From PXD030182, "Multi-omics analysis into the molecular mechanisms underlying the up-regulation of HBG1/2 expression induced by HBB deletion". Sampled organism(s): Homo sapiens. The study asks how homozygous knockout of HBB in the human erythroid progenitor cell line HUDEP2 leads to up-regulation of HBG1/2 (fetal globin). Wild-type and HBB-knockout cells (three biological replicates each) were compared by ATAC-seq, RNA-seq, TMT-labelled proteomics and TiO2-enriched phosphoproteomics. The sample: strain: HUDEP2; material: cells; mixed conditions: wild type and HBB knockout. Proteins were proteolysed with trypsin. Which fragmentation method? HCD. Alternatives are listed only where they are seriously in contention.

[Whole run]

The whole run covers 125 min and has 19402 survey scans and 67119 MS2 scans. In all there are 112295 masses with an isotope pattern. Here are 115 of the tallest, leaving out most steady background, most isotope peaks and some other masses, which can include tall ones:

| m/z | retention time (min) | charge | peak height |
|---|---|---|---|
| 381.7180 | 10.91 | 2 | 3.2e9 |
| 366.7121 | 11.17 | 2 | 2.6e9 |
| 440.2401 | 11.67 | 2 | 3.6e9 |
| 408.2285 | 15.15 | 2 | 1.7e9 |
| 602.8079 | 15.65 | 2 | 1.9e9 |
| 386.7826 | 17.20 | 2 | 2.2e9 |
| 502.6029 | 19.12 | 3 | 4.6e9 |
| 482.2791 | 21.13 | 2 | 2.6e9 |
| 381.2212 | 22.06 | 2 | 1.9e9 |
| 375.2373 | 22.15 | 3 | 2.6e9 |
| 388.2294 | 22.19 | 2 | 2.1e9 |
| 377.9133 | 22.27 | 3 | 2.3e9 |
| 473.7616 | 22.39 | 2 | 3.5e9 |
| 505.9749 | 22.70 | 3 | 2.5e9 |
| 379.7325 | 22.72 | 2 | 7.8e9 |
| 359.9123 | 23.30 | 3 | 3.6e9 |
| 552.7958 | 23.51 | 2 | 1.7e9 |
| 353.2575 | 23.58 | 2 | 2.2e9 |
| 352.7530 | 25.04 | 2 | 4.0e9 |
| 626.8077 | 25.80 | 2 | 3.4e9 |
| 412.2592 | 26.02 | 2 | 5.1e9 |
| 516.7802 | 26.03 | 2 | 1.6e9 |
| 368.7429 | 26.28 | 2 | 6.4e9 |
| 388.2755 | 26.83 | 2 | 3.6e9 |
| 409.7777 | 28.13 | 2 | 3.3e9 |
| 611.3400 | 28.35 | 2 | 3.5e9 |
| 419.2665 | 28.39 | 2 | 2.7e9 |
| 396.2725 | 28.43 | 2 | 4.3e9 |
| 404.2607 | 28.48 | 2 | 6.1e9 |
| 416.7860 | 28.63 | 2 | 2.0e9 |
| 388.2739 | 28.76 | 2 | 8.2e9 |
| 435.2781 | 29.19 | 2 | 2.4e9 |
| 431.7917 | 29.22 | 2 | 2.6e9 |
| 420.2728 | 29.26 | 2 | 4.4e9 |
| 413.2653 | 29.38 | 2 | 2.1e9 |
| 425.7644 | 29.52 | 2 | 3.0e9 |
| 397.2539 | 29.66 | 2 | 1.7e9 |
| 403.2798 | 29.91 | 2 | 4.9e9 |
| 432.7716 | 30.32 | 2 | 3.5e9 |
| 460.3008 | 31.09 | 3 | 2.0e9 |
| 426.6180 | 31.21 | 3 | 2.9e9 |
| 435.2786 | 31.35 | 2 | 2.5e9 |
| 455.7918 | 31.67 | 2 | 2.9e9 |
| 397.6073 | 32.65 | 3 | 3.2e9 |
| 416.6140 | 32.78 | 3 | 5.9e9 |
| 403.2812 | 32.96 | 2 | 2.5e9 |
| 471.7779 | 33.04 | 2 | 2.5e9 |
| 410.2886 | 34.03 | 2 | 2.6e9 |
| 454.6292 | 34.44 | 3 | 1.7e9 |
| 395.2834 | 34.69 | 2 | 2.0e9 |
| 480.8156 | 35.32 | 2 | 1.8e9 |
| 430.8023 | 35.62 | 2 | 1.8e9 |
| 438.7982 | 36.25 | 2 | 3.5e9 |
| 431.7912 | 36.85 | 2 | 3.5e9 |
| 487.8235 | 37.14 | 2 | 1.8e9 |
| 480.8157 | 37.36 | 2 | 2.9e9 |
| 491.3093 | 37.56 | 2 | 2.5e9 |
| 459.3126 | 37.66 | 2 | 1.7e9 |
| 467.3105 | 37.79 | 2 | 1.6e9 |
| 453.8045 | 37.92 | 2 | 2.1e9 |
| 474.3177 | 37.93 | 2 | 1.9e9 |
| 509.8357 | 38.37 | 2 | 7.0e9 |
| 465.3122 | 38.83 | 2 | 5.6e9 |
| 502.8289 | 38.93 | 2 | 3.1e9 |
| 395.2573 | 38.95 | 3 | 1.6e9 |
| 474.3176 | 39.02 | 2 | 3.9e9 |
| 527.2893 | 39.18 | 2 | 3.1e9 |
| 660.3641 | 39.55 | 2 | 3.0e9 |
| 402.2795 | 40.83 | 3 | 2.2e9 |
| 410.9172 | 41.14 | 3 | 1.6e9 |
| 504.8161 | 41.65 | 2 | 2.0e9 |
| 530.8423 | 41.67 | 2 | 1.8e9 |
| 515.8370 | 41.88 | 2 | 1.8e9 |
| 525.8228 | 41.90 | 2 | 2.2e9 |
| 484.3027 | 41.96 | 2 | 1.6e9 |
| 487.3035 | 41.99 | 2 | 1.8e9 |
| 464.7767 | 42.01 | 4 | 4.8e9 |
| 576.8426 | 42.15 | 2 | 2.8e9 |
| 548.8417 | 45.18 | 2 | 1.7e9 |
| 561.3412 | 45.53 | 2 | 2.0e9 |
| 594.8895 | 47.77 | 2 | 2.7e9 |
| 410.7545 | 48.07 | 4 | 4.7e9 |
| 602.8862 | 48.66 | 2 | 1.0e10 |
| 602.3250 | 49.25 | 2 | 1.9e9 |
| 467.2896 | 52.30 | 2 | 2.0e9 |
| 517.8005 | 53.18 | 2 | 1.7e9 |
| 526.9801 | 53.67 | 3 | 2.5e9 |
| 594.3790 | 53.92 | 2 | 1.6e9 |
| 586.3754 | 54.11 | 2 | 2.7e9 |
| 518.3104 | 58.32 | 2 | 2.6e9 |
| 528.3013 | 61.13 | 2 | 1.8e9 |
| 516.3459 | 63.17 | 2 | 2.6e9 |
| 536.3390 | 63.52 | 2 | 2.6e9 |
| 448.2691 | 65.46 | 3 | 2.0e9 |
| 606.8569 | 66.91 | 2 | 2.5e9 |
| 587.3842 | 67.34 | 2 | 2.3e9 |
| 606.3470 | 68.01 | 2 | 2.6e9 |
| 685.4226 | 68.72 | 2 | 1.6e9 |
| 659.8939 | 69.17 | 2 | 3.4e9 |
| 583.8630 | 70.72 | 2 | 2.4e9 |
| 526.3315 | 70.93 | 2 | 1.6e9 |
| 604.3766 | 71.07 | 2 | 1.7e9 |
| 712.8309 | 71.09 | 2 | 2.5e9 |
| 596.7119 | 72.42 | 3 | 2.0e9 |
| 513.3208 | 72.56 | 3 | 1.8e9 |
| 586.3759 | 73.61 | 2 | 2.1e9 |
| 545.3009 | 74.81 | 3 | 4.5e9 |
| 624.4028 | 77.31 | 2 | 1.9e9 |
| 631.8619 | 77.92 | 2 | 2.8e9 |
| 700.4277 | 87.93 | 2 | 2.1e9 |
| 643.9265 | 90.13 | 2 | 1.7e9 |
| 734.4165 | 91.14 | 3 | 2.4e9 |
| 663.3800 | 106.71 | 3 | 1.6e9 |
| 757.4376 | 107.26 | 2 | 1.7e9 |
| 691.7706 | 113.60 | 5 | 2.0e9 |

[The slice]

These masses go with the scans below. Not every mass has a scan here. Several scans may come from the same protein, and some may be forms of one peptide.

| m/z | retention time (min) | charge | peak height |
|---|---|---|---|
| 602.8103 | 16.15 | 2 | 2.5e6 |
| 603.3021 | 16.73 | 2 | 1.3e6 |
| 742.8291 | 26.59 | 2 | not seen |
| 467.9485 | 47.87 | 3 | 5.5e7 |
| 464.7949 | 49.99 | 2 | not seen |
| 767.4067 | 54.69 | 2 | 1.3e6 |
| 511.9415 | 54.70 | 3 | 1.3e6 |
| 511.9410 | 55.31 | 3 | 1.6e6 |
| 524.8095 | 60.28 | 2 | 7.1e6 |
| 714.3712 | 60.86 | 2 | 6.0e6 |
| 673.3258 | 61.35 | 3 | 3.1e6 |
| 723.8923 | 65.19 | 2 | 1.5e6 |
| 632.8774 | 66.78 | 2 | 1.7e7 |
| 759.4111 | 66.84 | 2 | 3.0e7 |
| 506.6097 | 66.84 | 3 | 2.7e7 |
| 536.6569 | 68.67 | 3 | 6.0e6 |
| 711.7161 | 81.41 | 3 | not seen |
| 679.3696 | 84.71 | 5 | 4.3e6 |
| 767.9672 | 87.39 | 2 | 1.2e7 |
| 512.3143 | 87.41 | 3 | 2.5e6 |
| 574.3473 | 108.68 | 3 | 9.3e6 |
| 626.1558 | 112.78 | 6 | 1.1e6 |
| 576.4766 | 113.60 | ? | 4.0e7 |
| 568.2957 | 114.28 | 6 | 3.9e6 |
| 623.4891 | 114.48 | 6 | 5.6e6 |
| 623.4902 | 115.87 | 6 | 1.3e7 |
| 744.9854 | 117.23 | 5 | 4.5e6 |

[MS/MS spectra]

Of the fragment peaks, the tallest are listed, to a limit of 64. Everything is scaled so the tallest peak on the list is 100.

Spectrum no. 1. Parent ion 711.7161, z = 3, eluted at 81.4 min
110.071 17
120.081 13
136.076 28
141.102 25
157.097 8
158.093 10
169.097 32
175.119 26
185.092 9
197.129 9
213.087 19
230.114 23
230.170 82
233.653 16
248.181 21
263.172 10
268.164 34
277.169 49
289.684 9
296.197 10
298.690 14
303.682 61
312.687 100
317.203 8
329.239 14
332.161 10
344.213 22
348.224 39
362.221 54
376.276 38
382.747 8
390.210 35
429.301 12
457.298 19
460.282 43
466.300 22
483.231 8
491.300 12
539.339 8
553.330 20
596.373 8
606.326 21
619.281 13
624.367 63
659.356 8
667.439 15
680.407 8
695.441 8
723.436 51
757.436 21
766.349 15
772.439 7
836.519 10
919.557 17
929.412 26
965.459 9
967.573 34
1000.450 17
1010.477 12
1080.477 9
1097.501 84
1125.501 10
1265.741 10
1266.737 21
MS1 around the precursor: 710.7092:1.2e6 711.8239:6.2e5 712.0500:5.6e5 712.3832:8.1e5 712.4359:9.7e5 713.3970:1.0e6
Peptide: [TMT6plex]-VHSAVITVPAYFNDSQR
ID confidence: firm, 99%
Source protein: Heat shock-related 70 kDa protein 2 (HSPA2, P54652)
Ion assignments: 110.071: imm H | 120.081: imm F | 136.076: imm Y | 141.102: internal PA-CO | 158.093: y1-NH3 | 169.097: internal PA | 175.119: y1 | 197.129: internal VP | 230.170: cleaved tag | 233.653: b2 2+ | 268.164: b3-H2O 2+ | 277.169: b3 2+ | 303.682: b4-H2O 2+ | 312.687: b4 2+ | 329.239: b1 | 332.161: internal PAY | 362.221: b5 2+ | 390.210: y3 | 460.282: b7-H2O 2+ | 466.300: b2 | 553.330: b3 | 596.373: a4 | 619.281: y5 | 624.367: b4 | 695.441: a5 | 723.436: b5 | 766.349: y6 | 836.519: b6 | 919.557: b7-H2O | 929.412: y7 | 1000.450: y8 | 1080.477: y9-NH3 | 1097.501: y9

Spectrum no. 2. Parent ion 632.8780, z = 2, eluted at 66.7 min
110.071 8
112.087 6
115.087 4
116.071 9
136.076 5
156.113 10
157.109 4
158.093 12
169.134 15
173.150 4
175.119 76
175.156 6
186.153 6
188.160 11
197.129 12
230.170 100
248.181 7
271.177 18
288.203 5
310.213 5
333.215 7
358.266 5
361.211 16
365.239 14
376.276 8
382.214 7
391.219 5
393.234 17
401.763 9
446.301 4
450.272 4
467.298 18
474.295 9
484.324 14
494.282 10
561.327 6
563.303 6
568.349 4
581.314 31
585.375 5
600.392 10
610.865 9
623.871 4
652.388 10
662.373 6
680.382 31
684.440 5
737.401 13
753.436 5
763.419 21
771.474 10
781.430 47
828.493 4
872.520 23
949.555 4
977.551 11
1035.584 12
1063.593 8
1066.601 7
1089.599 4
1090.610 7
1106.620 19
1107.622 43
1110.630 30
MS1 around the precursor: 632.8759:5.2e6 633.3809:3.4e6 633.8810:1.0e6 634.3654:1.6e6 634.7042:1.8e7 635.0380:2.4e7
Peptide: [TMT6plex]-YTSVTPVLR
ID confidence: firm, 99%
Source protein: Polypyrimidine tract-binding protein 1 (PTBP1, P26599)
Ion assignments: 112.087: imm R-NH3 | 136.076: imm Y | 157.109: y1-H2O | 158.093: y1-NH3 | 169.134: internal PV-CO | 175.119: y1 | 197.129: internal PV | 230.170: cleaved tag | 271.177: y2-NH3 | 288.203: y2 | 310.213: internal PVL | 365.239: a1 | 393.234: b1 | 467.298: y4-NH3 | 484.324: y4 | 494.282: b2 | 563.303: b3-H2O | 568.349: y5-NH3 | 581.314: b3 | 585.375: y5 | 623.871: prec-H2O 2+ | 652.388: a4 | 662.373: b4-H2O | 680.382: b4 | 684.440: y6 | 753.436: a5 | 763.419: b5-H2O | 771.474: y7 | 781.430: b5 | 872.520: y8 | 949.555: a7 | 977.551: b7

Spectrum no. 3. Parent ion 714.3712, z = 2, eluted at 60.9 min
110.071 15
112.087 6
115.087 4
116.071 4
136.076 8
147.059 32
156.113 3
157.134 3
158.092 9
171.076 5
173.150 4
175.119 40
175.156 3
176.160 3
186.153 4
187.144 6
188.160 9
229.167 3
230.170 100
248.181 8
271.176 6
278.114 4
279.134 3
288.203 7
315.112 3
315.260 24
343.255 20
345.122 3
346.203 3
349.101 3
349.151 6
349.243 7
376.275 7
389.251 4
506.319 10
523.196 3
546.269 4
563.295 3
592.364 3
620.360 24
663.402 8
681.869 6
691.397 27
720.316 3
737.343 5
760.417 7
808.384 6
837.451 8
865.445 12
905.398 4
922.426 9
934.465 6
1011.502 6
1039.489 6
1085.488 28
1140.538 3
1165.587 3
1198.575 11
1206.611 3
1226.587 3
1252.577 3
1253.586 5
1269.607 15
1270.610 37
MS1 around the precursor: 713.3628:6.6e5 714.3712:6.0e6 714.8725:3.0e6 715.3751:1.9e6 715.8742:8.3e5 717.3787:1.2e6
Peptide: [+229.1629]-IYNAC[+71.0371]C[+71.0371]TLR
ID confidence: good, 90%
Source protein: Polypyrimidine tract-binding protein 1 (PTBP1, P26599) (or a close relative)
Ion assignments: 112.087: imm R-NH3 | 136.076: imm Y | 158.092: y1-NH3 | 175.119: y1 | 230.170: cleaved tag | 271.176: y2-NH3 | 278.114: internal YN | 288.203: y2 | 315.260: a1 | 343.255: b1 | 349.101: internal C[+71.0371]C[+71.0371] | 349.151: internal YNA | 389.251: y3 | 506.319: b2 | 523.196: internal YNAC[+71.0371] | 546.269: y4-NH3 | 563.295: y4 | 592.364: a3 | 620.360: b3 | 663.402: a4 | 691.397: b4 | 720.316: y5-NH3 | 737.343: y5 | 808.384: y6 | 837.451: a5 | 865.445: b5 | 905.398: y7-NH3 | 922.426: y7 | 1011.502: a6 | 1039.489: b6 | 1085.488: y8 | 1140.538: b7

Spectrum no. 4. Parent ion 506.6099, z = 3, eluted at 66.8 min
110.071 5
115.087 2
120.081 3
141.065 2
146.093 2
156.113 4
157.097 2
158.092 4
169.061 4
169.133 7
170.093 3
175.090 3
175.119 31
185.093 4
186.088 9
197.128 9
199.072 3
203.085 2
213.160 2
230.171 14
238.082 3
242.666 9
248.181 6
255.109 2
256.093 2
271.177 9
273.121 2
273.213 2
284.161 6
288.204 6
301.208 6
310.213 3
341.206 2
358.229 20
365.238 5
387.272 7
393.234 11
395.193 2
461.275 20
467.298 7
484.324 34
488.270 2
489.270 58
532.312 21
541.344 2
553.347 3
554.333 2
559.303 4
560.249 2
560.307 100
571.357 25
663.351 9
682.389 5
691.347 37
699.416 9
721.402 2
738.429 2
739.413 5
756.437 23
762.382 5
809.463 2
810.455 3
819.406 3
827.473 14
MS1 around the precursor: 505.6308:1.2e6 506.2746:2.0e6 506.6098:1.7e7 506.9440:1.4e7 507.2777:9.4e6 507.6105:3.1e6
Peptide: [TMT6plex]-AGMAMAGQSPVLR
ID confidence: firm, 99%
Source protein: Polypyrimidine tract-binding protein 1 (PTBP1, P26599)
Ion assignments: 157.097: internal SP-CO | 158.092: y1-NH3 | 169.133: internal PV-CO | 175.090: internal MA-CO | 175.119: y1 | 185.093: internal SP | 186.088: internal GQ | 197.128: internal PV | 203.085: internal MA | 213.160: internal VL | 230.171: cleaved tag | 242.666: y4 2+ | 255.109: internal GQS-H2O | 271.177: y2-NH3 | 273.121: internal GQS | 273.213: a1 | 284.161: internal SPV | 288.204: y2 | 301.208: b1 | 310.213: internal PVL | 341.206: y6-H2O 2+ | 358.229: b2 | 387.272: y3 | 461.275: a3 | 467.298: y4-NH3 | 484.324: y4 | 489.270: b3 | 532.312: a4 | 553.347: y5-H2O | 554.333: y5-NH3 | 560.307: b4 | 571.357: y5 | 663.351: a5 | 682.389: y6-NH3 | 691.347: b5 | 699.416: y6 | 738.429: y7-H2O | 739.413: y7-NH3 | 756.437: y7 | 762.382: b6 | 809.463: y8-H2O | 810.455: y8-NH3 | 819.406: b7 | 827.473: y8

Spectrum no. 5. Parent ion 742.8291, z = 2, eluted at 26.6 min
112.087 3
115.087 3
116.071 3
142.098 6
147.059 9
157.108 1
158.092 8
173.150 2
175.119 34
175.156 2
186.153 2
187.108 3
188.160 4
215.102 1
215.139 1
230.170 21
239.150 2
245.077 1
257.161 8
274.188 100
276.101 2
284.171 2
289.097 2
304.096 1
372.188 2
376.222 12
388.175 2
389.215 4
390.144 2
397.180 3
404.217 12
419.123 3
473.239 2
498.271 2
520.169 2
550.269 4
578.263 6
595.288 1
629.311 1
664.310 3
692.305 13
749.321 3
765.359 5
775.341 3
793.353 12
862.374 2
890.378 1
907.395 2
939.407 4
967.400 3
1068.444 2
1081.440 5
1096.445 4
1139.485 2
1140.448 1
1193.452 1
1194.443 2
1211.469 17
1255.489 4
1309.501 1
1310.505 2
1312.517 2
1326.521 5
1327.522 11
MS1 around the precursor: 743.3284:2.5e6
Peptide: [+229.1629]-C[+71.0371]C[+71.0371]NTC[+71.0371]EDVR
ID confidence: good, 90%
Source protein: Endoplasmic reticulum-Golgi intermediate compartment protein 3 (ERGIC3, Q9Y282)
Ion assignments: 112.087: imm R-NH3 | 157.108: y1-H2O | 158.092: y1-NH3 | 175.119: y1 | 187.108: internal DV-CO | 215.102: internal DV | 230.170: cleaved tag | 245.077: internal ED | 257.161: y2-NH3 | 274.188: y2 | 276.101: internal TC[+71.0371] | 289.097: internal C[+71.0371]N | 304.096: internal C[+71.0371]E | 372.188: y3-NH3 | 376.222: a1 | 388.175: y6-H2O 2+ | 389.215: y3 | 390.144: internal C[+71.0371]NT | 397.180: y6 2+ | 404.217: b1 | 419.123: internal C[+71.0371]ED | 520.169: internal TC[+71.0371]ED | 550.269: a2 | 578.263: b2 | 664.310: a3 | 692.305: b3 | 765.359: a4 | 775.341: b4-H2O | 793.353: b4 | 907.395: y7 | 939.407: a5 | 967.400: b5 | 1068.444: a6 | 1081.440: y8 | 1096.445: b6 | 1193.452: b7-H2O | 1194.443: b7-NH3 | 1211.469: b7

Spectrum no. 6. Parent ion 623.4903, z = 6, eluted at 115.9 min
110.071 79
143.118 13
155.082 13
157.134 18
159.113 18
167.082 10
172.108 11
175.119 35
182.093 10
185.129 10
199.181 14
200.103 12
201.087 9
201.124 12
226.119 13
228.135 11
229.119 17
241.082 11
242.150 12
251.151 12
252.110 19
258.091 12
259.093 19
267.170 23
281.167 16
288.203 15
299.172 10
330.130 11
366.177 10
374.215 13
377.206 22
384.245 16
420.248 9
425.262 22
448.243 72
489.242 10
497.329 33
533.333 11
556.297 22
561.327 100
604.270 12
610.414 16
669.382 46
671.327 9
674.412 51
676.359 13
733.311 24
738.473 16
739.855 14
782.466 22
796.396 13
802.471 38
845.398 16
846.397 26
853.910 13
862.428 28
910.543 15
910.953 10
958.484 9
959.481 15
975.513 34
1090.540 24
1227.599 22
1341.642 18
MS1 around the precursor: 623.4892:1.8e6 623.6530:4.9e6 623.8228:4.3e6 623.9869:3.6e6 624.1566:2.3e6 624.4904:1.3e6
Peptide: [TMT6plex]-M[Oxidation]ALIQMGSVEEAVQALIDLHNHDLGENHHLR
ID confidence: firm, 99%
Source protein: Polypyrimidine tract-binding protein 1 (PTBP1, P26599)
Ion assignments: 110.071: imm H | 157.134: internal AL-CO | 172.108: internal QA-CO | 175.119: y1 | 185.129: internal AL | 200.103: internal QA | 201.087: internal EA | 201.124: internal VE-CO | 228.135: internal VQ | 229.119: internal VE | 241.082: internal EE-H2O | 242.150: internal IQ | 251.151: internal LH | 252.110: internal HN | 259.093: internal EE | 288.203: y2 | 299.172: internal AVQ | 330.130: internal EEA | 366.177: internal DLH | 377.206: b1 | 384.245: b2-CH4SO | 420.248: a2 | 425.262: y3 | 448.243: b2 | 497.329: b3-CH4SO | 533.333: a3 | 561.327: b3 | 610.414: b4-CH4SO | 671.327: y11 2+ | 674.412: b4 | 676.359: y5 | 738.473: b5-CH4SO | 739.855: y12 2+ | 796.396: y13 2+ | 802.471: b5 | 845.398: y7-NH3 | 853.910: y14 2+ | 862.428: y7 | 958.484: y8-NH3 | 975.513: y8 | 1090.540: y9 | 1227.599: y10 | 1341.642: y11

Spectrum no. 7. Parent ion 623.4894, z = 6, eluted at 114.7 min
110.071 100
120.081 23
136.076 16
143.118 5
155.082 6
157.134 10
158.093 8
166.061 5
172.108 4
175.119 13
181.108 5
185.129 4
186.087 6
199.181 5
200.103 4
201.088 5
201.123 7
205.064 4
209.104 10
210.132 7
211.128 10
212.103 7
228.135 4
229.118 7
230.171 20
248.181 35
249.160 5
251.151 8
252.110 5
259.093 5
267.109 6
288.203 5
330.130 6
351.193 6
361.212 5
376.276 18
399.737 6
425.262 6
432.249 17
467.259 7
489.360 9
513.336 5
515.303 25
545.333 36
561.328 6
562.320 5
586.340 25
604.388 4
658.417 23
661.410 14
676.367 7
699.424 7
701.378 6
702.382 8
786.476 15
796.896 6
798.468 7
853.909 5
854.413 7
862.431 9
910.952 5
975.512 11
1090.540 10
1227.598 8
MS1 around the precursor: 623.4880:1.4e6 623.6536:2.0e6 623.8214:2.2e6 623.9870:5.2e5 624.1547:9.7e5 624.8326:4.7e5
The same precursor as scan 6. A modification may sit on another residue here, which would move the fragments between the two sites. The peaks in common include scan 6's y2, y3, y5, y7, y8, y9, y10 and y14 2+.
Peptide: [TMT6plex]-MALIQM[Oxidation]GSVEEAVQALIDLHNHDLGENHHLR
ID confidence: firm, 99%
Source protein: Polypyrimidine tract-binding protein 1 (PTBP1, P26599)
Ion assignments: 110.071: imm H | 157.134: internal AL-CO | 158.093: y1-NH3 | 172.108: internal QA-CO | 175.119: y1 | 185.129: internal AL | 200.103: internal QA | 201.088: internal EA | 201.123: internal VE-CO | 205.064: internal M[Oxidation]G | 228.135: internal VQ | 229.118: internal VE | 230.171: cleaved tag | 251.151: internal LH | 252.110: internal HN | 259.093: internal EE | 288.203: y2 | 330.130: internal EEA | 361.212: b1 | 425.262: y3 | 432.249: b2 | 545.333: b3 | 562.320: y4 | 658.417: b4 | 676.367: y5 | 786.476: b5 | 853.909: y14 2+ | 854.413: y14 2+ isotope | 862.431: y7 | 975.512: y8 | 1090.540: y9 | 1227.598: y10

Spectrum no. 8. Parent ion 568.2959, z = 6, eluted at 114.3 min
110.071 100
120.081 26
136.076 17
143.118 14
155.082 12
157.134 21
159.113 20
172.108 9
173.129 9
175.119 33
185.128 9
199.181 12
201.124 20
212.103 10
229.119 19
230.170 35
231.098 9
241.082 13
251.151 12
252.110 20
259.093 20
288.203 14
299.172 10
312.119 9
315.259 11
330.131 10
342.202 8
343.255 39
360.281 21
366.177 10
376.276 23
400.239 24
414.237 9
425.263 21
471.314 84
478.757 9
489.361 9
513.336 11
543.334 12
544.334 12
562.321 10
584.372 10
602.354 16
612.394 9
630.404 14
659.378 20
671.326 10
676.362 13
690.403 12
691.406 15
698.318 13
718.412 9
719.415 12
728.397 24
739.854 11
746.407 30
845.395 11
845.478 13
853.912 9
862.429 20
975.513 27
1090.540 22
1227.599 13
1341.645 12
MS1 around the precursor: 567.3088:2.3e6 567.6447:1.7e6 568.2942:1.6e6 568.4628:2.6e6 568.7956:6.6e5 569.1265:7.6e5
Relative to scan 7, the neutral mass is about 331.16 Da lighter. The peaks in common include that scan's y3, y4, y5, y7, y8, y9, y10 and y14 2+.
Peptide: [TMT6plex]-IQMGSVEEAVQALIDLHNHDLGENHHLR
ID confidence: firm, 99%
Source protein: Polypyrimidine tract-binding protein 1 (PTBP1, P26599)
Ion assignments: 110.071: imm H | 157.134: internal AL-CO | 175.119: y1 | 185.128: internal AL | 201.124: internal VE-CO | 229.119: internal VE | 230.170: cleaved tag | 231.098: internal EE-CO | 241.082: internal EE-H2O | 251.151: internal LH | 252.110: internal HN | 259.093: internal EE | 288.203: y2 | 299.172: internal AVQ | 312.119: internal EEA-H2O | 315.259: a1 | 330.131: internal EEA | 342.202: internal LID | 343.255: b1 | 366.177: internal DLH | 425.263: y3 | 471.314: b2 | 562.321: y4 | 602.354: b3 | 659.378: b4 | 671.326: y11 2+ | 676.362: y5 | 718.412: a5 | 728.397: b5-H2O | 739.854: y12 2+ | 746.407: b5 | 845.395: y7-NH3 | 845.478: b6 | 853.912: y14 2+ | 862.429: y7 | 975.513: y8 | 1090.540: y9 | 1227.599: y10 | 1341.645: y11

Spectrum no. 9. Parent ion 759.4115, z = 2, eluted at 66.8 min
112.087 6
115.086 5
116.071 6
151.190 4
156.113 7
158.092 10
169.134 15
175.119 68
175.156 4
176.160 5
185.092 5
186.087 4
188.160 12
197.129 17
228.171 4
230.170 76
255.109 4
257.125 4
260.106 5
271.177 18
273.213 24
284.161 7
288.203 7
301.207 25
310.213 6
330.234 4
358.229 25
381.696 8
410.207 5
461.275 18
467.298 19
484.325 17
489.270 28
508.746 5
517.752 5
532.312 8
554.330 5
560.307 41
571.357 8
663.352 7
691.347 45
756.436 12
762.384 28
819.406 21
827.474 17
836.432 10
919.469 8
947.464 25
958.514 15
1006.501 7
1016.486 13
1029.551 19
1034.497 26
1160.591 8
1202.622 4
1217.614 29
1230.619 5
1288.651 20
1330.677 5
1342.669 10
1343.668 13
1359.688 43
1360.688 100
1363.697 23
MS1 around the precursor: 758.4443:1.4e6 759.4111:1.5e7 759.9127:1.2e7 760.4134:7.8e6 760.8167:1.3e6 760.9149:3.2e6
The same neutral mass as scan 4, at another charge and at about the same time. The peaks in common include scan 4's b6, b7, y1, y2, y4, y5, y7 and y8.
Peptide: [TMT6plex]-AGMAMAGQSPVLR
ID confidence: firm, 99%
Source protein: Polypyrimidine tract-binding protein 1 (PTBP1, P26599)
Ion assignments: 112.087: imm R-NH3 | 158.092: y1-NH3 | 169.134: internal PV-CO | 175.119: y1 | 185.092: internal SP | 186.087: internal GQ | 197.129: internal PV | 230.170: cleaved tag | 257.125: internal AGQ | 260.106: internal GMA | 271.177: y2-NH3 | 273.213: a1 | 284.161: internal SPV | 288.203: y2 | 301.207: b1 | 310.213: internal PVL | 330.234: a2 | 358.229: b2 | 461.275: a3 | 467.298: y4-NH3 | 484.325: y4 | 489.270: b3 | 532.312: a4 | 554.330: y5-NH3 | 560.307: b4 | 571.357: y5 | 663.352: a5 | 691.347: b5 | 756.436: y7 | 762.384: b6 | 819.406: b7 | 827.474: y8 | 919.469: a8 | 947.464: b8 | 958.514: y9 | 1006.501: a9 | 1016.486: b9-H2O | 1029.551: y10 | 1034.497: b9 | 1160.591: y11 | 1202.622: a11 | 1217.614: y12 | 1230.619: b11

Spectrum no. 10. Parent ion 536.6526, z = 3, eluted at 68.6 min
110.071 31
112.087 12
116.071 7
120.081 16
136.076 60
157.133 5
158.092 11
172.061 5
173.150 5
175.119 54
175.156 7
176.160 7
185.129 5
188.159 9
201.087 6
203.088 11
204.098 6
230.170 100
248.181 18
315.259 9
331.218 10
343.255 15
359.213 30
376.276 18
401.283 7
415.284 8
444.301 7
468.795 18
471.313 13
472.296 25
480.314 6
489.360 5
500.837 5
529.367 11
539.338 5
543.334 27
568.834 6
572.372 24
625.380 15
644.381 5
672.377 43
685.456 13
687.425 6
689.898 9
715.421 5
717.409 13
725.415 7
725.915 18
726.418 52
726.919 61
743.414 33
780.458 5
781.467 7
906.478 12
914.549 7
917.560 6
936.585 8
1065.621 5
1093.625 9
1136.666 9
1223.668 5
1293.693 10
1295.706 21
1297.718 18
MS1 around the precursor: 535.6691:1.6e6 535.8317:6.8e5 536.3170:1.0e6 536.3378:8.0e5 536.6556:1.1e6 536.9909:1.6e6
Peptide: [TMT6plex]-EIAEAYLGGK[TMT6plex]V
ID confidence: firm, 99%
Source protein: Heat shock-related 70 kDa protein 2 (HSPA2, P54652)
Ion assignments: 136.076: imm Y | 230.170: cleaved tag | 331.218: a1 | 359.213: b1 | 444.301: a2 | 468.795: y7 2+ | 472.296: b2 | 543.334: b3 | 568.834: y9 2+ | 572.372: y4-NH3 | 625.380: y10 2+ | 644.381: a4 | 672.377: b4 | 685.456: y5-NH3 | 715.421: a5 | 725.415: b5-H2O | 743.414: b5 | 906.478: b6 | 936.585: y7 | 1065.621: y8 | 1136.666: y9

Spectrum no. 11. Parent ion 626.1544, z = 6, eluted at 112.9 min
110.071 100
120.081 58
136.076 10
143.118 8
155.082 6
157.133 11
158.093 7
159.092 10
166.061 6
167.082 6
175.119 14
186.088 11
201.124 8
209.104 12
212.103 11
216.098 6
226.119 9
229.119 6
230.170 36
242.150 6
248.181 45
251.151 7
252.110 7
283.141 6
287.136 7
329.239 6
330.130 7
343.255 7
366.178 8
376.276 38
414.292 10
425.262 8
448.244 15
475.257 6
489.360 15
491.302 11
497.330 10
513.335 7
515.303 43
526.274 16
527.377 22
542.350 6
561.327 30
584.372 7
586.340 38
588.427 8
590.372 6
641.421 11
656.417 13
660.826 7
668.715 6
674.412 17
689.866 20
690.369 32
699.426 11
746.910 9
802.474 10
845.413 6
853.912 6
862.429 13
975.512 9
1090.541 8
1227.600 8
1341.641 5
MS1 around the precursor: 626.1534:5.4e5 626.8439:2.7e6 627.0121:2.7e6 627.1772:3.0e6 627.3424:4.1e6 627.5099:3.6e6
Relative to scan 6, the neutral mass is about 15.98 Da heavier. Recurring here: scan 6's y1, y3, y7, y8, y9, y10, y11 and y14 2+.
Peptide: [TMT6plex]-M[Oxidation]ALIQM[Oxidation]GSVEEAVQALIDLHNHDLGENHHLR
ID confidence: good, 90%
Source protein: Polypyrimidine tract-binding protein 1 (PTBP1, P26599)
Ion assignments: 110.071: imm H | 158.093: y1-NH3 | 175.119: y1 | 230.170: cleaved tag | 330.130: internal EEA | 366.178: internal DLH | 425.262: y3 | 448.244: b2 | 497.330: b3-CH4SO | 561.327: b3 | 674.412: b4 | 802.474: b5 | 853.912: y14 2+ | 862.429: y7 | 975.512: y8 | 1090.541: y9 | 1227.600: y10 | 1341.641: y11

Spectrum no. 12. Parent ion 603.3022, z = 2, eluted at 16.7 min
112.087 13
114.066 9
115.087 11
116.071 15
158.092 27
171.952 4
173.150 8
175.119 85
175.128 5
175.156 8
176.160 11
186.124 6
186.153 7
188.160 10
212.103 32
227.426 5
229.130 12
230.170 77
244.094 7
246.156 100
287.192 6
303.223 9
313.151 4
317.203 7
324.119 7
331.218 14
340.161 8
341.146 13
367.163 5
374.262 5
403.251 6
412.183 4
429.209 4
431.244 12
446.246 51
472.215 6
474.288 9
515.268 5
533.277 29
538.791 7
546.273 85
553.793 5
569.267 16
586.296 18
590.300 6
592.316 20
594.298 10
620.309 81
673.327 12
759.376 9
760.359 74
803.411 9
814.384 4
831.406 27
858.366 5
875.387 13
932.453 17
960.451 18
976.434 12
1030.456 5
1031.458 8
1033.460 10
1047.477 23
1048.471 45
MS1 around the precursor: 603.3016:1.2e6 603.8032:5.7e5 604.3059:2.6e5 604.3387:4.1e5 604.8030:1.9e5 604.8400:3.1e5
Peptide: [TMT6plex]-TDSSPNQ[Deamidated]AR
ID confidence: firm, 98%
Source protein: Polypyrimidine tract-binding protein 1 (PTBP1, P26599)
Ion assignments: 112.087: imm R-NH3 | 158.092: y1-NH3 | 175.119: y1 | 212.103: internal PN | 229.130: y2-NH3 | 230.170: cleaved tag | 244.094: internal NQ[Deamidated] | 246.156: y2 | 303.223: a1 | 331.218: b1 | 341.146: internal PNQ[Deamidated] | 412.183: internal PNQ[Deamidated]A | 446.246: b2 | 472.215: y4-NH3 | 515.268: b3-H2O | 533.277: b3 | 569.267: y5-NH3 | 586.296: y5 | 592.316: a4 | 594.298: prec-H2O 2+ | 620.309: b4 | 673.327: y6 | 760.359: y7 | 803.411: a6 | 814.384: b6-NH3 | 831.406: b6 | 858.366: y8-NH3 | 875.387: y8 | 932.453: a7 | 960.451: b7

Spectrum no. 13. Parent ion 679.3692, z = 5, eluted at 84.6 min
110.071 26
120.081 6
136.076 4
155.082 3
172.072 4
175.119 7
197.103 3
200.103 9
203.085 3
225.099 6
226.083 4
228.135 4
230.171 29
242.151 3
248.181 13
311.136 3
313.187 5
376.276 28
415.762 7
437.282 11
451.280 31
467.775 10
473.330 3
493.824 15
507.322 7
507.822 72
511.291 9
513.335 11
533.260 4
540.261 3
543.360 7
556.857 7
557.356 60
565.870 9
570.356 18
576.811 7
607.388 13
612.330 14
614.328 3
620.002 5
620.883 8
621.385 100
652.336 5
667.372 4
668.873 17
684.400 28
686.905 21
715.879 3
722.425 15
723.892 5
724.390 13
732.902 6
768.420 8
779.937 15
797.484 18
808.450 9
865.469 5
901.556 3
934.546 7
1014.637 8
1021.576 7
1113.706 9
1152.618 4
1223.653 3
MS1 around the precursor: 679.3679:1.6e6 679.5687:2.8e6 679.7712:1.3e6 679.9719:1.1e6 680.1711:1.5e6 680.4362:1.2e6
Peptide: [TMT6plex]-K[TMT6plex]ENALVQMADGNQAQLAMSHLNGHK[TMT6plex]
ID confidence: firm, 99%
Source protein: Polypyrimidine tract-binding protein 1 (PTBP1, P26599)
Ion assignments: 110.071: imm H | 172.072: internal GN | 197.103: internal SH-CO | 200.103: internal QA | 203.085: internal MA | 225.099: internal SH | 228.135: internal VQ | 230.171: cleaved tag | 242.151: internal QL | 313.187: internal AQL | 376.276: y1 | 415.762: b3 2+ | 451.280: b4 2+ | 467.775: y6 2+ | 507.822: b5 2+ | 511.291: y7 2+ | 513.335: y2 | 557.356: b6 2+ | 570.356: y3 | 576.811: y8 2+ | 612.330: y9 2+ | 621.385: b7 2+ | 667.372: y4-NH3 | 668.873: y10 2+ | 684.400: y4 | 686.905: b8 2+ | 722.425: b9 2+ | 723.892: y11-H2O 2+ | 724.390: y11-NH3 2+ | 732.902: y11 2+ | 768.420: y12 2+ | 779.937: b10 2+ | 797.484: y5 | 808.450: b11 2+ | 865.469: b12 2+ | 901.556: b4 | 934.546: y6 | 1014.637: b5 | 1021.576: y7 | 1113.706: b6 | 1152.618: y8 | 1223.653: y9

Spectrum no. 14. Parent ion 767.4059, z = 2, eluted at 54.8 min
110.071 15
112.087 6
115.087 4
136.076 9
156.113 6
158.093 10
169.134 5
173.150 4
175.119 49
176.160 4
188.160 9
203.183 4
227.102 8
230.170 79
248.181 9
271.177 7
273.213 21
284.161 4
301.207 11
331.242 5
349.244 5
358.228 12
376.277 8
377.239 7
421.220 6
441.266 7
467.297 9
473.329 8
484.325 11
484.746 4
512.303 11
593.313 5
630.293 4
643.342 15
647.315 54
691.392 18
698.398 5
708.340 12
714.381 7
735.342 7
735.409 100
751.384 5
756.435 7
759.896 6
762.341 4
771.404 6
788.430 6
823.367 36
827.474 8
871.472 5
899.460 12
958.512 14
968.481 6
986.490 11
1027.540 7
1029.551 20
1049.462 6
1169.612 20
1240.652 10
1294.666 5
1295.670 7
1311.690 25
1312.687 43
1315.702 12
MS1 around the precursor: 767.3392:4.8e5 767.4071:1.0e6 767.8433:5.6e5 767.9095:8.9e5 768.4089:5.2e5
Relative to scan 9, this peptide measures about 15.99 Da heavier. Shared peaks include that scan's b1, b2, y1, y4, y7, y8, y9 and y10.
Peptide: [TMT6plex]-AGM[Oxidation]AMAGQSPVLR
ID confidence: firm, 99%
Source protein: Polypyrimidine tract-binding protein 1 (PTBP1, P26599)
Ion assignments: 112.087: imm R-NH3 | 158.093: y1-NH3 | 175.119: y1 | 230.170: cleaved tag | 271.177: y2-NH3 | 273.213: a1 | 284.161: internal SPV | 301.207: b1 | 358.228: b2 | 441.266: b3-CH4SO | 467.297: y4-NH3 | 484.325: y4 | 512.303: b4-CH4SO | 643.342: b5-CH4SO | 714.381: b6-CH4SO | 735.409: prec-CH4SO 2+ | 756.435: y7 | 771.404: b7-CH4SO | 827.474: y8 | 899.460: b8-CH4SO | 958.512: y9 | 986.490: b9-CH4SO | 1029.551: y10 | 1169.612: y12-CH4SO

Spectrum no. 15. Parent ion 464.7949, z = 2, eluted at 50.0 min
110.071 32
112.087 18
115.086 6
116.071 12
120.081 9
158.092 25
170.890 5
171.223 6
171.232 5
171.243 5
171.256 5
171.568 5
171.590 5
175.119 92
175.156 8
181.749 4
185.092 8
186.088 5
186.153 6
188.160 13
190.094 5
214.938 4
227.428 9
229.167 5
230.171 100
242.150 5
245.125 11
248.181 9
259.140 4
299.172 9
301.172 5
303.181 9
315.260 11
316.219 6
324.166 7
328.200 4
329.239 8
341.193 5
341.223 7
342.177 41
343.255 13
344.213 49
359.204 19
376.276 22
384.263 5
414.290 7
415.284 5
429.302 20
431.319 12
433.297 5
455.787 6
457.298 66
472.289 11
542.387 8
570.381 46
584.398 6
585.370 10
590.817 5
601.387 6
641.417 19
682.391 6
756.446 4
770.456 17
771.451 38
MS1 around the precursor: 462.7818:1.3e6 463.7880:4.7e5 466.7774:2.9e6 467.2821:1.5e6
Peptide: unassigned

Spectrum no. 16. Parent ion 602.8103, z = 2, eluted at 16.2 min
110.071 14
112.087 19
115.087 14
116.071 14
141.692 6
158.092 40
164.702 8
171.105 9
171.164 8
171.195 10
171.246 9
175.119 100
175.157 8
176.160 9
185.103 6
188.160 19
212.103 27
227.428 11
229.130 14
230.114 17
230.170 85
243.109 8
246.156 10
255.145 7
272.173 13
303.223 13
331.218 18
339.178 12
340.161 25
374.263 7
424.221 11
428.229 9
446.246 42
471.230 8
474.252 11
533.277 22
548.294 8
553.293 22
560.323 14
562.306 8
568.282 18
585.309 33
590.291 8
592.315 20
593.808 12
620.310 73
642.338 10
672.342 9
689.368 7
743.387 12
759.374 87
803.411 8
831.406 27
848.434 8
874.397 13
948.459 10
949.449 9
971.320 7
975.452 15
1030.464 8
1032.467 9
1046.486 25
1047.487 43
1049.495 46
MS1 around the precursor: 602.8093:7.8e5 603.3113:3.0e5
Compared with scan 12, this peptide measures about 0.98 Da lighter. Shared peaks include that scan's b1, b2, b3, b4, b6, y1 and y2. Moved by the same mass: scan 12's y5 to 585.309, y6 to 672.342, y7 to 759.374, y8 to 874.397.
Peptide: [TMT6plex]-TDSSPNQAR
ID confidence: firm, 99%
Source protein: Polypyrimidine tract-binding protein 1 (PTBP1, P26599)
Ion assignments: 112.087: imm R-NH3 | 158.092: y1-NH3 | 175.119: y1 | 212.103: internal PN | 229.130: y2-NH3 | 230.170: cleaved tag | 243.109: internal NQ | 246.156: y2 | 303.223: a1 | 331.218: b1 | 340.161: internal PNQ | 446.246: b2 | 471.230: y4-NH3 | 533.277: b3 | 568.282: y5-NH3 | 585.309: y5 | 592.315: a4 | 593.808: prec-H2O 2+ | 620.310: b4 | 672.342: y6 | 759.374: y7 | 803.411: a6 | 831.406: b6 | 874.397: y8

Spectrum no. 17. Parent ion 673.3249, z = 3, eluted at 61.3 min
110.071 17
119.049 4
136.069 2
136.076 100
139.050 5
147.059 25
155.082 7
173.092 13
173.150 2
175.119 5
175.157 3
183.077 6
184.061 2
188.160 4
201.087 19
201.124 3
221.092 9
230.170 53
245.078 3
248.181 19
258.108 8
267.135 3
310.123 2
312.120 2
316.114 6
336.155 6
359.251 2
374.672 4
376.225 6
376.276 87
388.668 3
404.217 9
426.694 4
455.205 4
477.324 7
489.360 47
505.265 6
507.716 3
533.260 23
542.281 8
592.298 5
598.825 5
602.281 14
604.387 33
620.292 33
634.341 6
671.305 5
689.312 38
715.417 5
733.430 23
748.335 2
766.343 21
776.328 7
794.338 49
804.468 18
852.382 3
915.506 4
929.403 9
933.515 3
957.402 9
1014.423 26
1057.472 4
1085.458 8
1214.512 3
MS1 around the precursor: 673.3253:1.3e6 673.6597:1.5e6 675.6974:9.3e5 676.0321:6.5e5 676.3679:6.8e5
Peptide: [+229.1629]-C[+71.0371]ESC[+71.0371]YGAEAEDIK[+229.1629]
ID confidence: good, 90%
Source protein: Endoplasmic reticulum-Golgi intermediate compartment protein 3 (ERGIC3, Q9Y282)
Ion assignments: 136.076: imm Y | 173.092: internal AE-CO | 183.077: internal AE-H2O | 201.087: internal AE | 221.092: internal YG | 230.170: cleaved tag | 245.078: internal ED | 258.108: internal GAE | 316.114: internal AED | 359.251: y1-NH3 | 376.225: a1 | 376.276: y1 | 404.217: b1 | 489.360: y2 | 505.265: a2 | 533.260: b2 | 592.298: a3 | 602.281: b3-H2O | 604.387: y3 | 620.292: b3 | 715.417: y4-H2O | 733.430: y4 | 766.343: a4 | 776.328: b4-H2O | 794.338: b4 | 804.468: y5 | 915.506: y6-H2O | 929.403: a5 | 933.515: y6 | 957.402: b5 | 1014.423: b6 | 1057.472: a7 | 1085.458: b7 | 1214.512: b8

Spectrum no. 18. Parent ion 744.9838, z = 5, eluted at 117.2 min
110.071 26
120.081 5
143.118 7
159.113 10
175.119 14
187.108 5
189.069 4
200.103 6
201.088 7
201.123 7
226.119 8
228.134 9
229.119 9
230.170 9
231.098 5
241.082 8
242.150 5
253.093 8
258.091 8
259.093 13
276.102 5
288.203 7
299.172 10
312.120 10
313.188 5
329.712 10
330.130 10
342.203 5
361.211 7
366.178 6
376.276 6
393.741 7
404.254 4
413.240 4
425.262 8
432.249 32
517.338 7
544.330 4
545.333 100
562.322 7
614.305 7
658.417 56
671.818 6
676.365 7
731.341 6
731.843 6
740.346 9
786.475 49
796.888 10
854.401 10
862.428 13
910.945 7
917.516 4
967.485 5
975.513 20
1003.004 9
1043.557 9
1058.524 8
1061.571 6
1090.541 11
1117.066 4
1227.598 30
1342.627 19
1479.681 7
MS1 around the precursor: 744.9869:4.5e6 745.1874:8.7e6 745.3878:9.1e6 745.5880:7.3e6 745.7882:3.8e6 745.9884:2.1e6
Relative to scan 7, the neutral mass is about 15.01 Da lighter. Shared peaks include that scan's y2, y3, y4, y5, y7, y8, y9 and y10.
Peptide: [TMT6plex]-MALIQMGSVEEAVQALIDLHN[Deamidated]HDLGENHHLR
ID confidence: firm, 99%
Source protein: Polypyrimidine tract-binding protein 1 (PTBP1, P26599)
Ion assignments: 110.071: imm H | 159.113: internal SV-CO | 175.119: y1 | 187.108: internal SV | 189.069: internal MG | 200.103: internal QA | 201.088: internal EA | 201.123: internal VE-CO | 228.134: internal VQ | 229.119: internal VE | 230.170: cleaved tag | 231.098: internal EE-CO | 241.082: internal EE-H2O | 242.150: internal IQ | 253.093: internal HN[Deamidated] | 258.091: internal MGS-H2O | 259.093: internal EE | 276.102: internal MGS | 288.203: y2 | 299.172: internal AVQ | 312.120: internal EEA-H2O | 313.188: internal QAL | 330.130: internal EEA | 342.203: internal LID | 361.211: b1 | 366.178: internal DLH | 404.254: a2 | 413.240: internal ALID | 425.262: y3 | 432.249: b2 | 517.338: a3 | 545.333: b3 | 562.322: y4 | 614.305: y10 2+ | 658.417: b4 | 671.818: y11 2+ | 676.365: y5 | 731.341: y12-H2O 2+ | 731.843: y12-H2O 2+ isotope | 740.346: y12 2+ | 786.475: b5 | 796.888: y13 2+ | 854.401: y14 2+ | 862.428: y7 | 910.945: y15 2+ | 917.516: b6 | 967.485: y16 2+ | 975.513: y8 | 1003.004: y17 2+ | 1043.557: b8-H2O | 1058.524: y18-NH3 2+ | 1061.571: b8 | 1090.541: y9 | 1227.598: y10 | 1342.627: y11 | 1479.681: y12

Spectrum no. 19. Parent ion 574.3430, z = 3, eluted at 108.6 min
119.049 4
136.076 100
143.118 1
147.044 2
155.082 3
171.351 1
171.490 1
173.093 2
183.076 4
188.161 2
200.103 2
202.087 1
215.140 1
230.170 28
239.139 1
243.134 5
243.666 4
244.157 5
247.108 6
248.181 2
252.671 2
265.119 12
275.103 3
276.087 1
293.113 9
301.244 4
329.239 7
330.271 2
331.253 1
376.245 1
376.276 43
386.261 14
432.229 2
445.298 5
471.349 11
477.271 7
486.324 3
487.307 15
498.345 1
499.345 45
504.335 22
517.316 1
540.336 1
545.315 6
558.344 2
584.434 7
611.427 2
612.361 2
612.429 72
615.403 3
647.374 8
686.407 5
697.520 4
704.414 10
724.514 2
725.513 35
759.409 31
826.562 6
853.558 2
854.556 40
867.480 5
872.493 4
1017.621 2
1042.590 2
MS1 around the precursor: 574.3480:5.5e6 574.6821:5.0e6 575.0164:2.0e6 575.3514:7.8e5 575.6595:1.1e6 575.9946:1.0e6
Peptide: [TMT6plex]-VGLLLEYEAQK[TMT6plex]
ID confidence: good, 90%
Source protein: SPRY domain-containing protein 4 (SPRYD4, Q8WW59)
Ion assignments: 136.076: imm Y | 200.103: internal AQ | 215.140: internal LE-CO | 230.170: cleaved tag | 243.134: internal LE | 244.157: y2-NH3 2+ | 252.671: y2 2+ | 265.119: internal EY-CO | 275.103: internal EY-H2O | 293.113: internal EY | 301.244: a1 | 329.239: b1 | 376.276: y1 | 386.261: b2 | 471.349: a3 | 486.324: y2-H2O | 487.307: y2-NH3 | 499.345: b3 | 504.335: y2 | 558.344: y3-NH3 | 584.434: a4 | 612.429: b4 | 686.407: y4-H2O | 697.520: a5 | 704.414: y4 | 725.513: b5 | 826.562: a6 | 854.556: b6 | 867.480: y5 | 1017.621: b7

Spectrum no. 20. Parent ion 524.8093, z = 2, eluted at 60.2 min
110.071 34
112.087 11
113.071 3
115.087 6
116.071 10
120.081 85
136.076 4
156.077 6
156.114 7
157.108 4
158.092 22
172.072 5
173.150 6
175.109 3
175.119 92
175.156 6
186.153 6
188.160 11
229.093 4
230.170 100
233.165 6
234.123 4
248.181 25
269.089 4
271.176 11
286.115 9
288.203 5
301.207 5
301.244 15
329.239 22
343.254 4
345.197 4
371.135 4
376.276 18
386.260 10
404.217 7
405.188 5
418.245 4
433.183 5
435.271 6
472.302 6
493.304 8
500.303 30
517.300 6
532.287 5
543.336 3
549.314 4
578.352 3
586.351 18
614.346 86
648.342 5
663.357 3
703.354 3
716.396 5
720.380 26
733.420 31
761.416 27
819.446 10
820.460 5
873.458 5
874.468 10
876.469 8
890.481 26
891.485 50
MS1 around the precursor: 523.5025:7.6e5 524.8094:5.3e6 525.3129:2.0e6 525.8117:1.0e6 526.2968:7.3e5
Peptide: [TMT6plex]-VGNNFLR
ID confidence: firm, 99%
Source protein: Integrator complex subunit 7 (INTS7, Q9NVH2)
Ion assignments: 112.087: imm R-NH3 | 120.081: imm F | 157.108: y1-H2O | 158.092: y1-NH3 | 172.072: internal GN | 175.119: y1 | 229.093: internal NN | 230.170: cleaved tag | 271.176: y2-NH3 | 286.115: internal GNN | 288.203: y2 | 301.244: a1 | 329.239: b1 | 386.260: b2 | 418.245: y3-NH3 | 433.183: internal GNNF | 435.271: y3 | 500.303: b3 | 532.287: y4-NH3 | 549.314: y4 | 586.351: a4 | 614.346: b4 | 663.357: y5 | 703.354: y6-NH3 | 720.380: y6 | 733.420: a5 | 761.416: b5

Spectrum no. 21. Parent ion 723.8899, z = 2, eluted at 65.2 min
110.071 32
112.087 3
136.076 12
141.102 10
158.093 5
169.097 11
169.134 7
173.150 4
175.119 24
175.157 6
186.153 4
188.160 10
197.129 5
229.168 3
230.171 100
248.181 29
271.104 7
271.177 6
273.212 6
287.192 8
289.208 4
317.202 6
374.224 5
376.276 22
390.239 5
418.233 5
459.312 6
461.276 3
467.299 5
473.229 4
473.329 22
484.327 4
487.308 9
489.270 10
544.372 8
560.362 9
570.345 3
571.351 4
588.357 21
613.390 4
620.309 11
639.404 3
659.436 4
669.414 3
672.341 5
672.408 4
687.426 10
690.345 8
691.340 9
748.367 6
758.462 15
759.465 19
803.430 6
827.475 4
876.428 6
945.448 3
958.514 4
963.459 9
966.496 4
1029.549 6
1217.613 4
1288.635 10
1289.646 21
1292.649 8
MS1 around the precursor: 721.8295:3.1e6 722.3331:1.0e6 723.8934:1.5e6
Against scan 4, the neutral mass is about 71.04 Da lighter. Recurring here: that scan's y1, y4, y5 and y8. Moved by the same mass: that scan's b2 to 287.192 (b1 here), b3 to 418.233 (b2 here), b4 to 489.270 (b3 here), b5 to 620.309 (b4 here), b6 to 691.340 (b5 here).
Peptide: [TMT6plex]-GMAMAGQSPVLR
ID confidence: firm, 99%
Source protein: Polypyrimidine tract-binding protein 1 (PTBP1, P26599)
Ion assignments: 112.087: imm R-NH3 | 158.093: y1-NH3 | 175.119: y1 | 230.171: cleaved tag | 271.177: y2-NH3 | 287.192: b1 | 390.239: a2 | 418.233: b2 | 461.276: a3 | 467.299: y4-NH3 | 484.327: y4 | 489.270: b3 | 571.351: y5 | 620.309: b4 | 691.340: b5 | 748.367: b6 | 827.475: y8 | 876.428: b7 | 945.448: b8-H2O | 958.514: y9 | 963.459: b8 | 1029.549: y10

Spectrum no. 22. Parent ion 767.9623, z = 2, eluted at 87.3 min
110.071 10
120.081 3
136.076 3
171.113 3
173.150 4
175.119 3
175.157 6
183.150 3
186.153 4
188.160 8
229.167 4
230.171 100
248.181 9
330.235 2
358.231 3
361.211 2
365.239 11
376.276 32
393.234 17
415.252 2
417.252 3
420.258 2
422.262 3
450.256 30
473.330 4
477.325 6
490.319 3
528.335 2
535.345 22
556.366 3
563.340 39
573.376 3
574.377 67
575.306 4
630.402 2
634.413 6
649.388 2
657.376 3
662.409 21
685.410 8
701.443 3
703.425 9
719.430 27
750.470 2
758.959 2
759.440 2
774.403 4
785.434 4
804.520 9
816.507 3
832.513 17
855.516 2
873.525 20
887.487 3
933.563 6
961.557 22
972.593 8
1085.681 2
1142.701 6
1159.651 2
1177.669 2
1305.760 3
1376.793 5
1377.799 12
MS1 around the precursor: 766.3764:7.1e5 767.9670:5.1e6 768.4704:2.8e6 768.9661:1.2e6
Peptide: [TMT6plex]-YGLVGLEPTK[TMT6plex]
ID confidence: good, 90%
Source protein: SPRY domain-containing protein 4 (SPRYD4, Q8WW59)
Ion assignments: 136.076: imm Y | 171.113: internal GL | 230.171: cleaved tag | 365.239: a1 | 376.276: y1 | 393.234: b1 | 422.262: a2 | 450.256: b2 | 477.325: y2 | 535.345: a3 | 556.366: y3-H2O | 563.340: b3 | 574.377: y3 | 634.413: a4 | 662.409: b4 | 685.410: y4-H2O | 703.425: y4 | 719.430: b5 | 758.959: prec-H2O 2+ | 804.520: a6 | 816.507: y5 | 832.513: b6 | 855.516: y6-H2O | 873.525: y6 | 933.563: a7 | 961.557: b7 | 972.593: y7 | 1085.681: y8 | 1142.701: y9 | 1159.651: b9

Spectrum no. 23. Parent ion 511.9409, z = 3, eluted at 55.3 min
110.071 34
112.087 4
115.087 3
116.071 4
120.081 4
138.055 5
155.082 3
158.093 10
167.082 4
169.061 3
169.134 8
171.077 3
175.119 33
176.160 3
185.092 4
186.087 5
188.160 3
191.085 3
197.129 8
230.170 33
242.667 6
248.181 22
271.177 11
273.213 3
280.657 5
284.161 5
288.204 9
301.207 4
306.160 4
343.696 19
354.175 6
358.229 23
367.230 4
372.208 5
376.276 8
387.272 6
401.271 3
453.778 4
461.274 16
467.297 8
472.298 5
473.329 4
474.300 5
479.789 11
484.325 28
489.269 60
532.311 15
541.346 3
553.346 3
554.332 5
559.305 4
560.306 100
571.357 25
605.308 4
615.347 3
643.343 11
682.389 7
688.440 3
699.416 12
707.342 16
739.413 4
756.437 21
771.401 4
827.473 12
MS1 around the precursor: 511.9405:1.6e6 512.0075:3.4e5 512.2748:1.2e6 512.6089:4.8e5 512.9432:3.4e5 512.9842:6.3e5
The same neutral mass as scan 14, at another charge. A modification may sit on another residue here, which would move the fragments between the two sites. Recurring here: scan 14's b1, b2, y1, y4, y7 and y8.
Peptide: [TMT6plex]-AGMAM[Oxidation]AGQSPVLR
ID confidence: firm, 99%
Source protein: Polypyrimidine tract-binding protein 1 (PTBP1, P26599)
Ion assignments: 112.087: imm R-NH3 | 158.093: y1-NH3 | 167.082: internal SP-H2O | 169.134: internal PV-CO | 175.119: y1 | 185.092: internal SP | 186.087: internal GQ | 197.129: internal PV | 230.170: cleaved tag | 242.667: y4 2+ | 271.177: y2-NH3 | 273.213: a1 | 284.161: internal SPV | 288.204: y2 | 301.207: b1 | 358.229: b2 | 387.272: y3 | 461.274: a3 | 467.297: y4-NH3 | 484.325: y4 | 489.269: b3 | 532.311: a4 | 553.346: y5-H2O | 554.332: y5-NH3 | 560.306: b4 | 571.357: y5 | 643.343: b5-CH4SO | 682.389: y6-NH3 | 699.416: y6 | 707.342: b5 | 739.413: y7-NH3 | 756.437: y7 | 771.401: b7-CH4SO | 827.473: y8

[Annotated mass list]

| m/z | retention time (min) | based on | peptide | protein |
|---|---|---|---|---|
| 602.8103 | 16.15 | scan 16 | [TMT6plex]-TDSSPNQAR | PTBP1 |
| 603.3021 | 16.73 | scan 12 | [TMT6plex]-TDSSPNQ[Deamidated]AR | PTBP1 |
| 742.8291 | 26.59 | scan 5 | [+229.1629]-C[+71.0371]C[+71.0371]NTC[+71.0371]EDVR | ERGIC3 |
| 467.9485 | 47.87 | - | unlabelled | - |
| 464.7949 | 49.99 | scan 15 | unlabelled | - |
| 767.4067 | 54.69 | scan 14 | [TMT6plex]-AGM[Oxidation]AMAGQSPVLR | PTBP1 |
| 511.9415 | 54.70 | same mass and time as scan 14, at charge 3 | [TMT6plex]-AGM[Oxidation]AMAGQSPVLR | PTBP1 |
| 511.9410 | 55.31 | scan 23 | [TMT6plex]-AGMAM[Oxidation]AGQSPVLR | PTBP1 |
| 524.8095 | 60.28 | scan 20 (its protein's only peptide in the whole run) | [TMT6plex]-VGNNFLR | INTS7 (rests on one peptide) |
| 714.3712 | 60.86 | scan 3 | [+229.1629]-IYNAC[+71.0371]C[+71.0371]TLR | PTBP1 (or a close relative) |
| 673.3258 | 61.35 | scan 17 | [+229.1629]-C[+71.0371]ESC[+71.0371]YGAEAEDIK[+229.1629] | ERGIC3 |
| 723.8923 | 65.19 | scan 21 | [TMT6plex]-GMAMAGQSPVLR | PTBP1 |
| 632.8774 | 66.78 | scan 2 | [TMT6plex]-YTSVTPVLR | PTBP1 |
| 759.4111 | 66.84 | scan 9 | [TMT6plex]-AGMAMAGQSPVLR | PTBP1 |
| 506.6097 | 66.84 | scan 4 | [TMT6plex]-AGMAMAGQSPVLR | PTBP1 |
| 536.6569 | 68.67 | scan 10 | [TMT6plex]-EIAEAYLGGK[TMT6plex]V | HSPA2 |
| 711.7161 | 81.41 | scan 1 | [TMT6plex]-VHSAVITVPAYFNDSQR | HSPA2 |
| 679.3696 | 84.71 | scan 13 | [TMT6plex]-K[TMT6plex]ENALVQMADGNQAQLAMSHLNGHK[TMT6plex] | PTBP1 |
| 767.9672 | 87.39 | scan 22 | [TMT6plex]-YGLVGLEPTK[TMT6plex] | SPRYD4 |
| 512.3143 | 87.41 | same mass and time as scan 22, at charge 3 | [TMT6plex]-YGLVGLEPTK[TMT6plex] | SPRYD4 |
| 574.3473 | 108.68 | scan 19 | [TMT6plex]-VGLLLEYEAQK[TMT6plex] | SPRYD4 |
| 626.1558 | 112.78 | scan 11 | [TMT6plex]-M[Oxidation]ALIQM[Oxidation]GSVEEAVQALIDLHNHDLGENHHLR | PTBP1 |
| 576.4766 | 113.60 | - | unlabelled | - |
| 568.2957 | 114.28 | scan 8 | [TMT6plex]-IQMGSVEEAVQALIDLHNHDLGENHHLR | PTBP1 |
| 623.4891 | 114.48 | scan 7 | [TMT6plex]-MALIQM[Oxidation]GSVEEAVQALIDLHNHDLGENHHLR | PTBP1 |
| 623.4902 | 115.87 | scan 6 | [TMT6plex]-M[Oxidation]ALIQMGSVEEAVQALIDLHNHDLGENHHLR | PTBP1 |
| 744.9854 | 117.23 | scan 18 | [TMT6plex]-MALIQMGSVEEAVQALIDLHN[Deamidated]HDLGENHHLR | PTBP1 |

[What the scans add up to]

- Scans 1 and 10: 2 peptides of Heat shock-related 70 kDa protein 2 (HSPA2, P54652). These scans cover residues 130-156 of its 639 residues.
- Scans 2, 3, 4, 6, 7, 8, 9, 11, 12, 13, 14, 16, 18, 21 and 23: 8 peptides of Polypyrimidine tract-binding protein 1 (PTBP1, P26599). These scans cover residues 114-122, 138-146, 173-185, 246-254, 400-424 and 519-549 of its 557 residues. 1 of the peptides could also come from a close relative.
- Scans 5 and 17: 2 peptides of Endoplasmic reticulum-Golgi intermediate compartment protein 3 (ERGIC3, Q9Y282). These scans cover residues 142-163 of its 383 residues.
- Scans 19 and 22: 2 peptides of SPRY domain-containing protein 4 (SPRYD4, Q8WW59). These scans cover residues 54-63 and 151-161 of its 207 residues.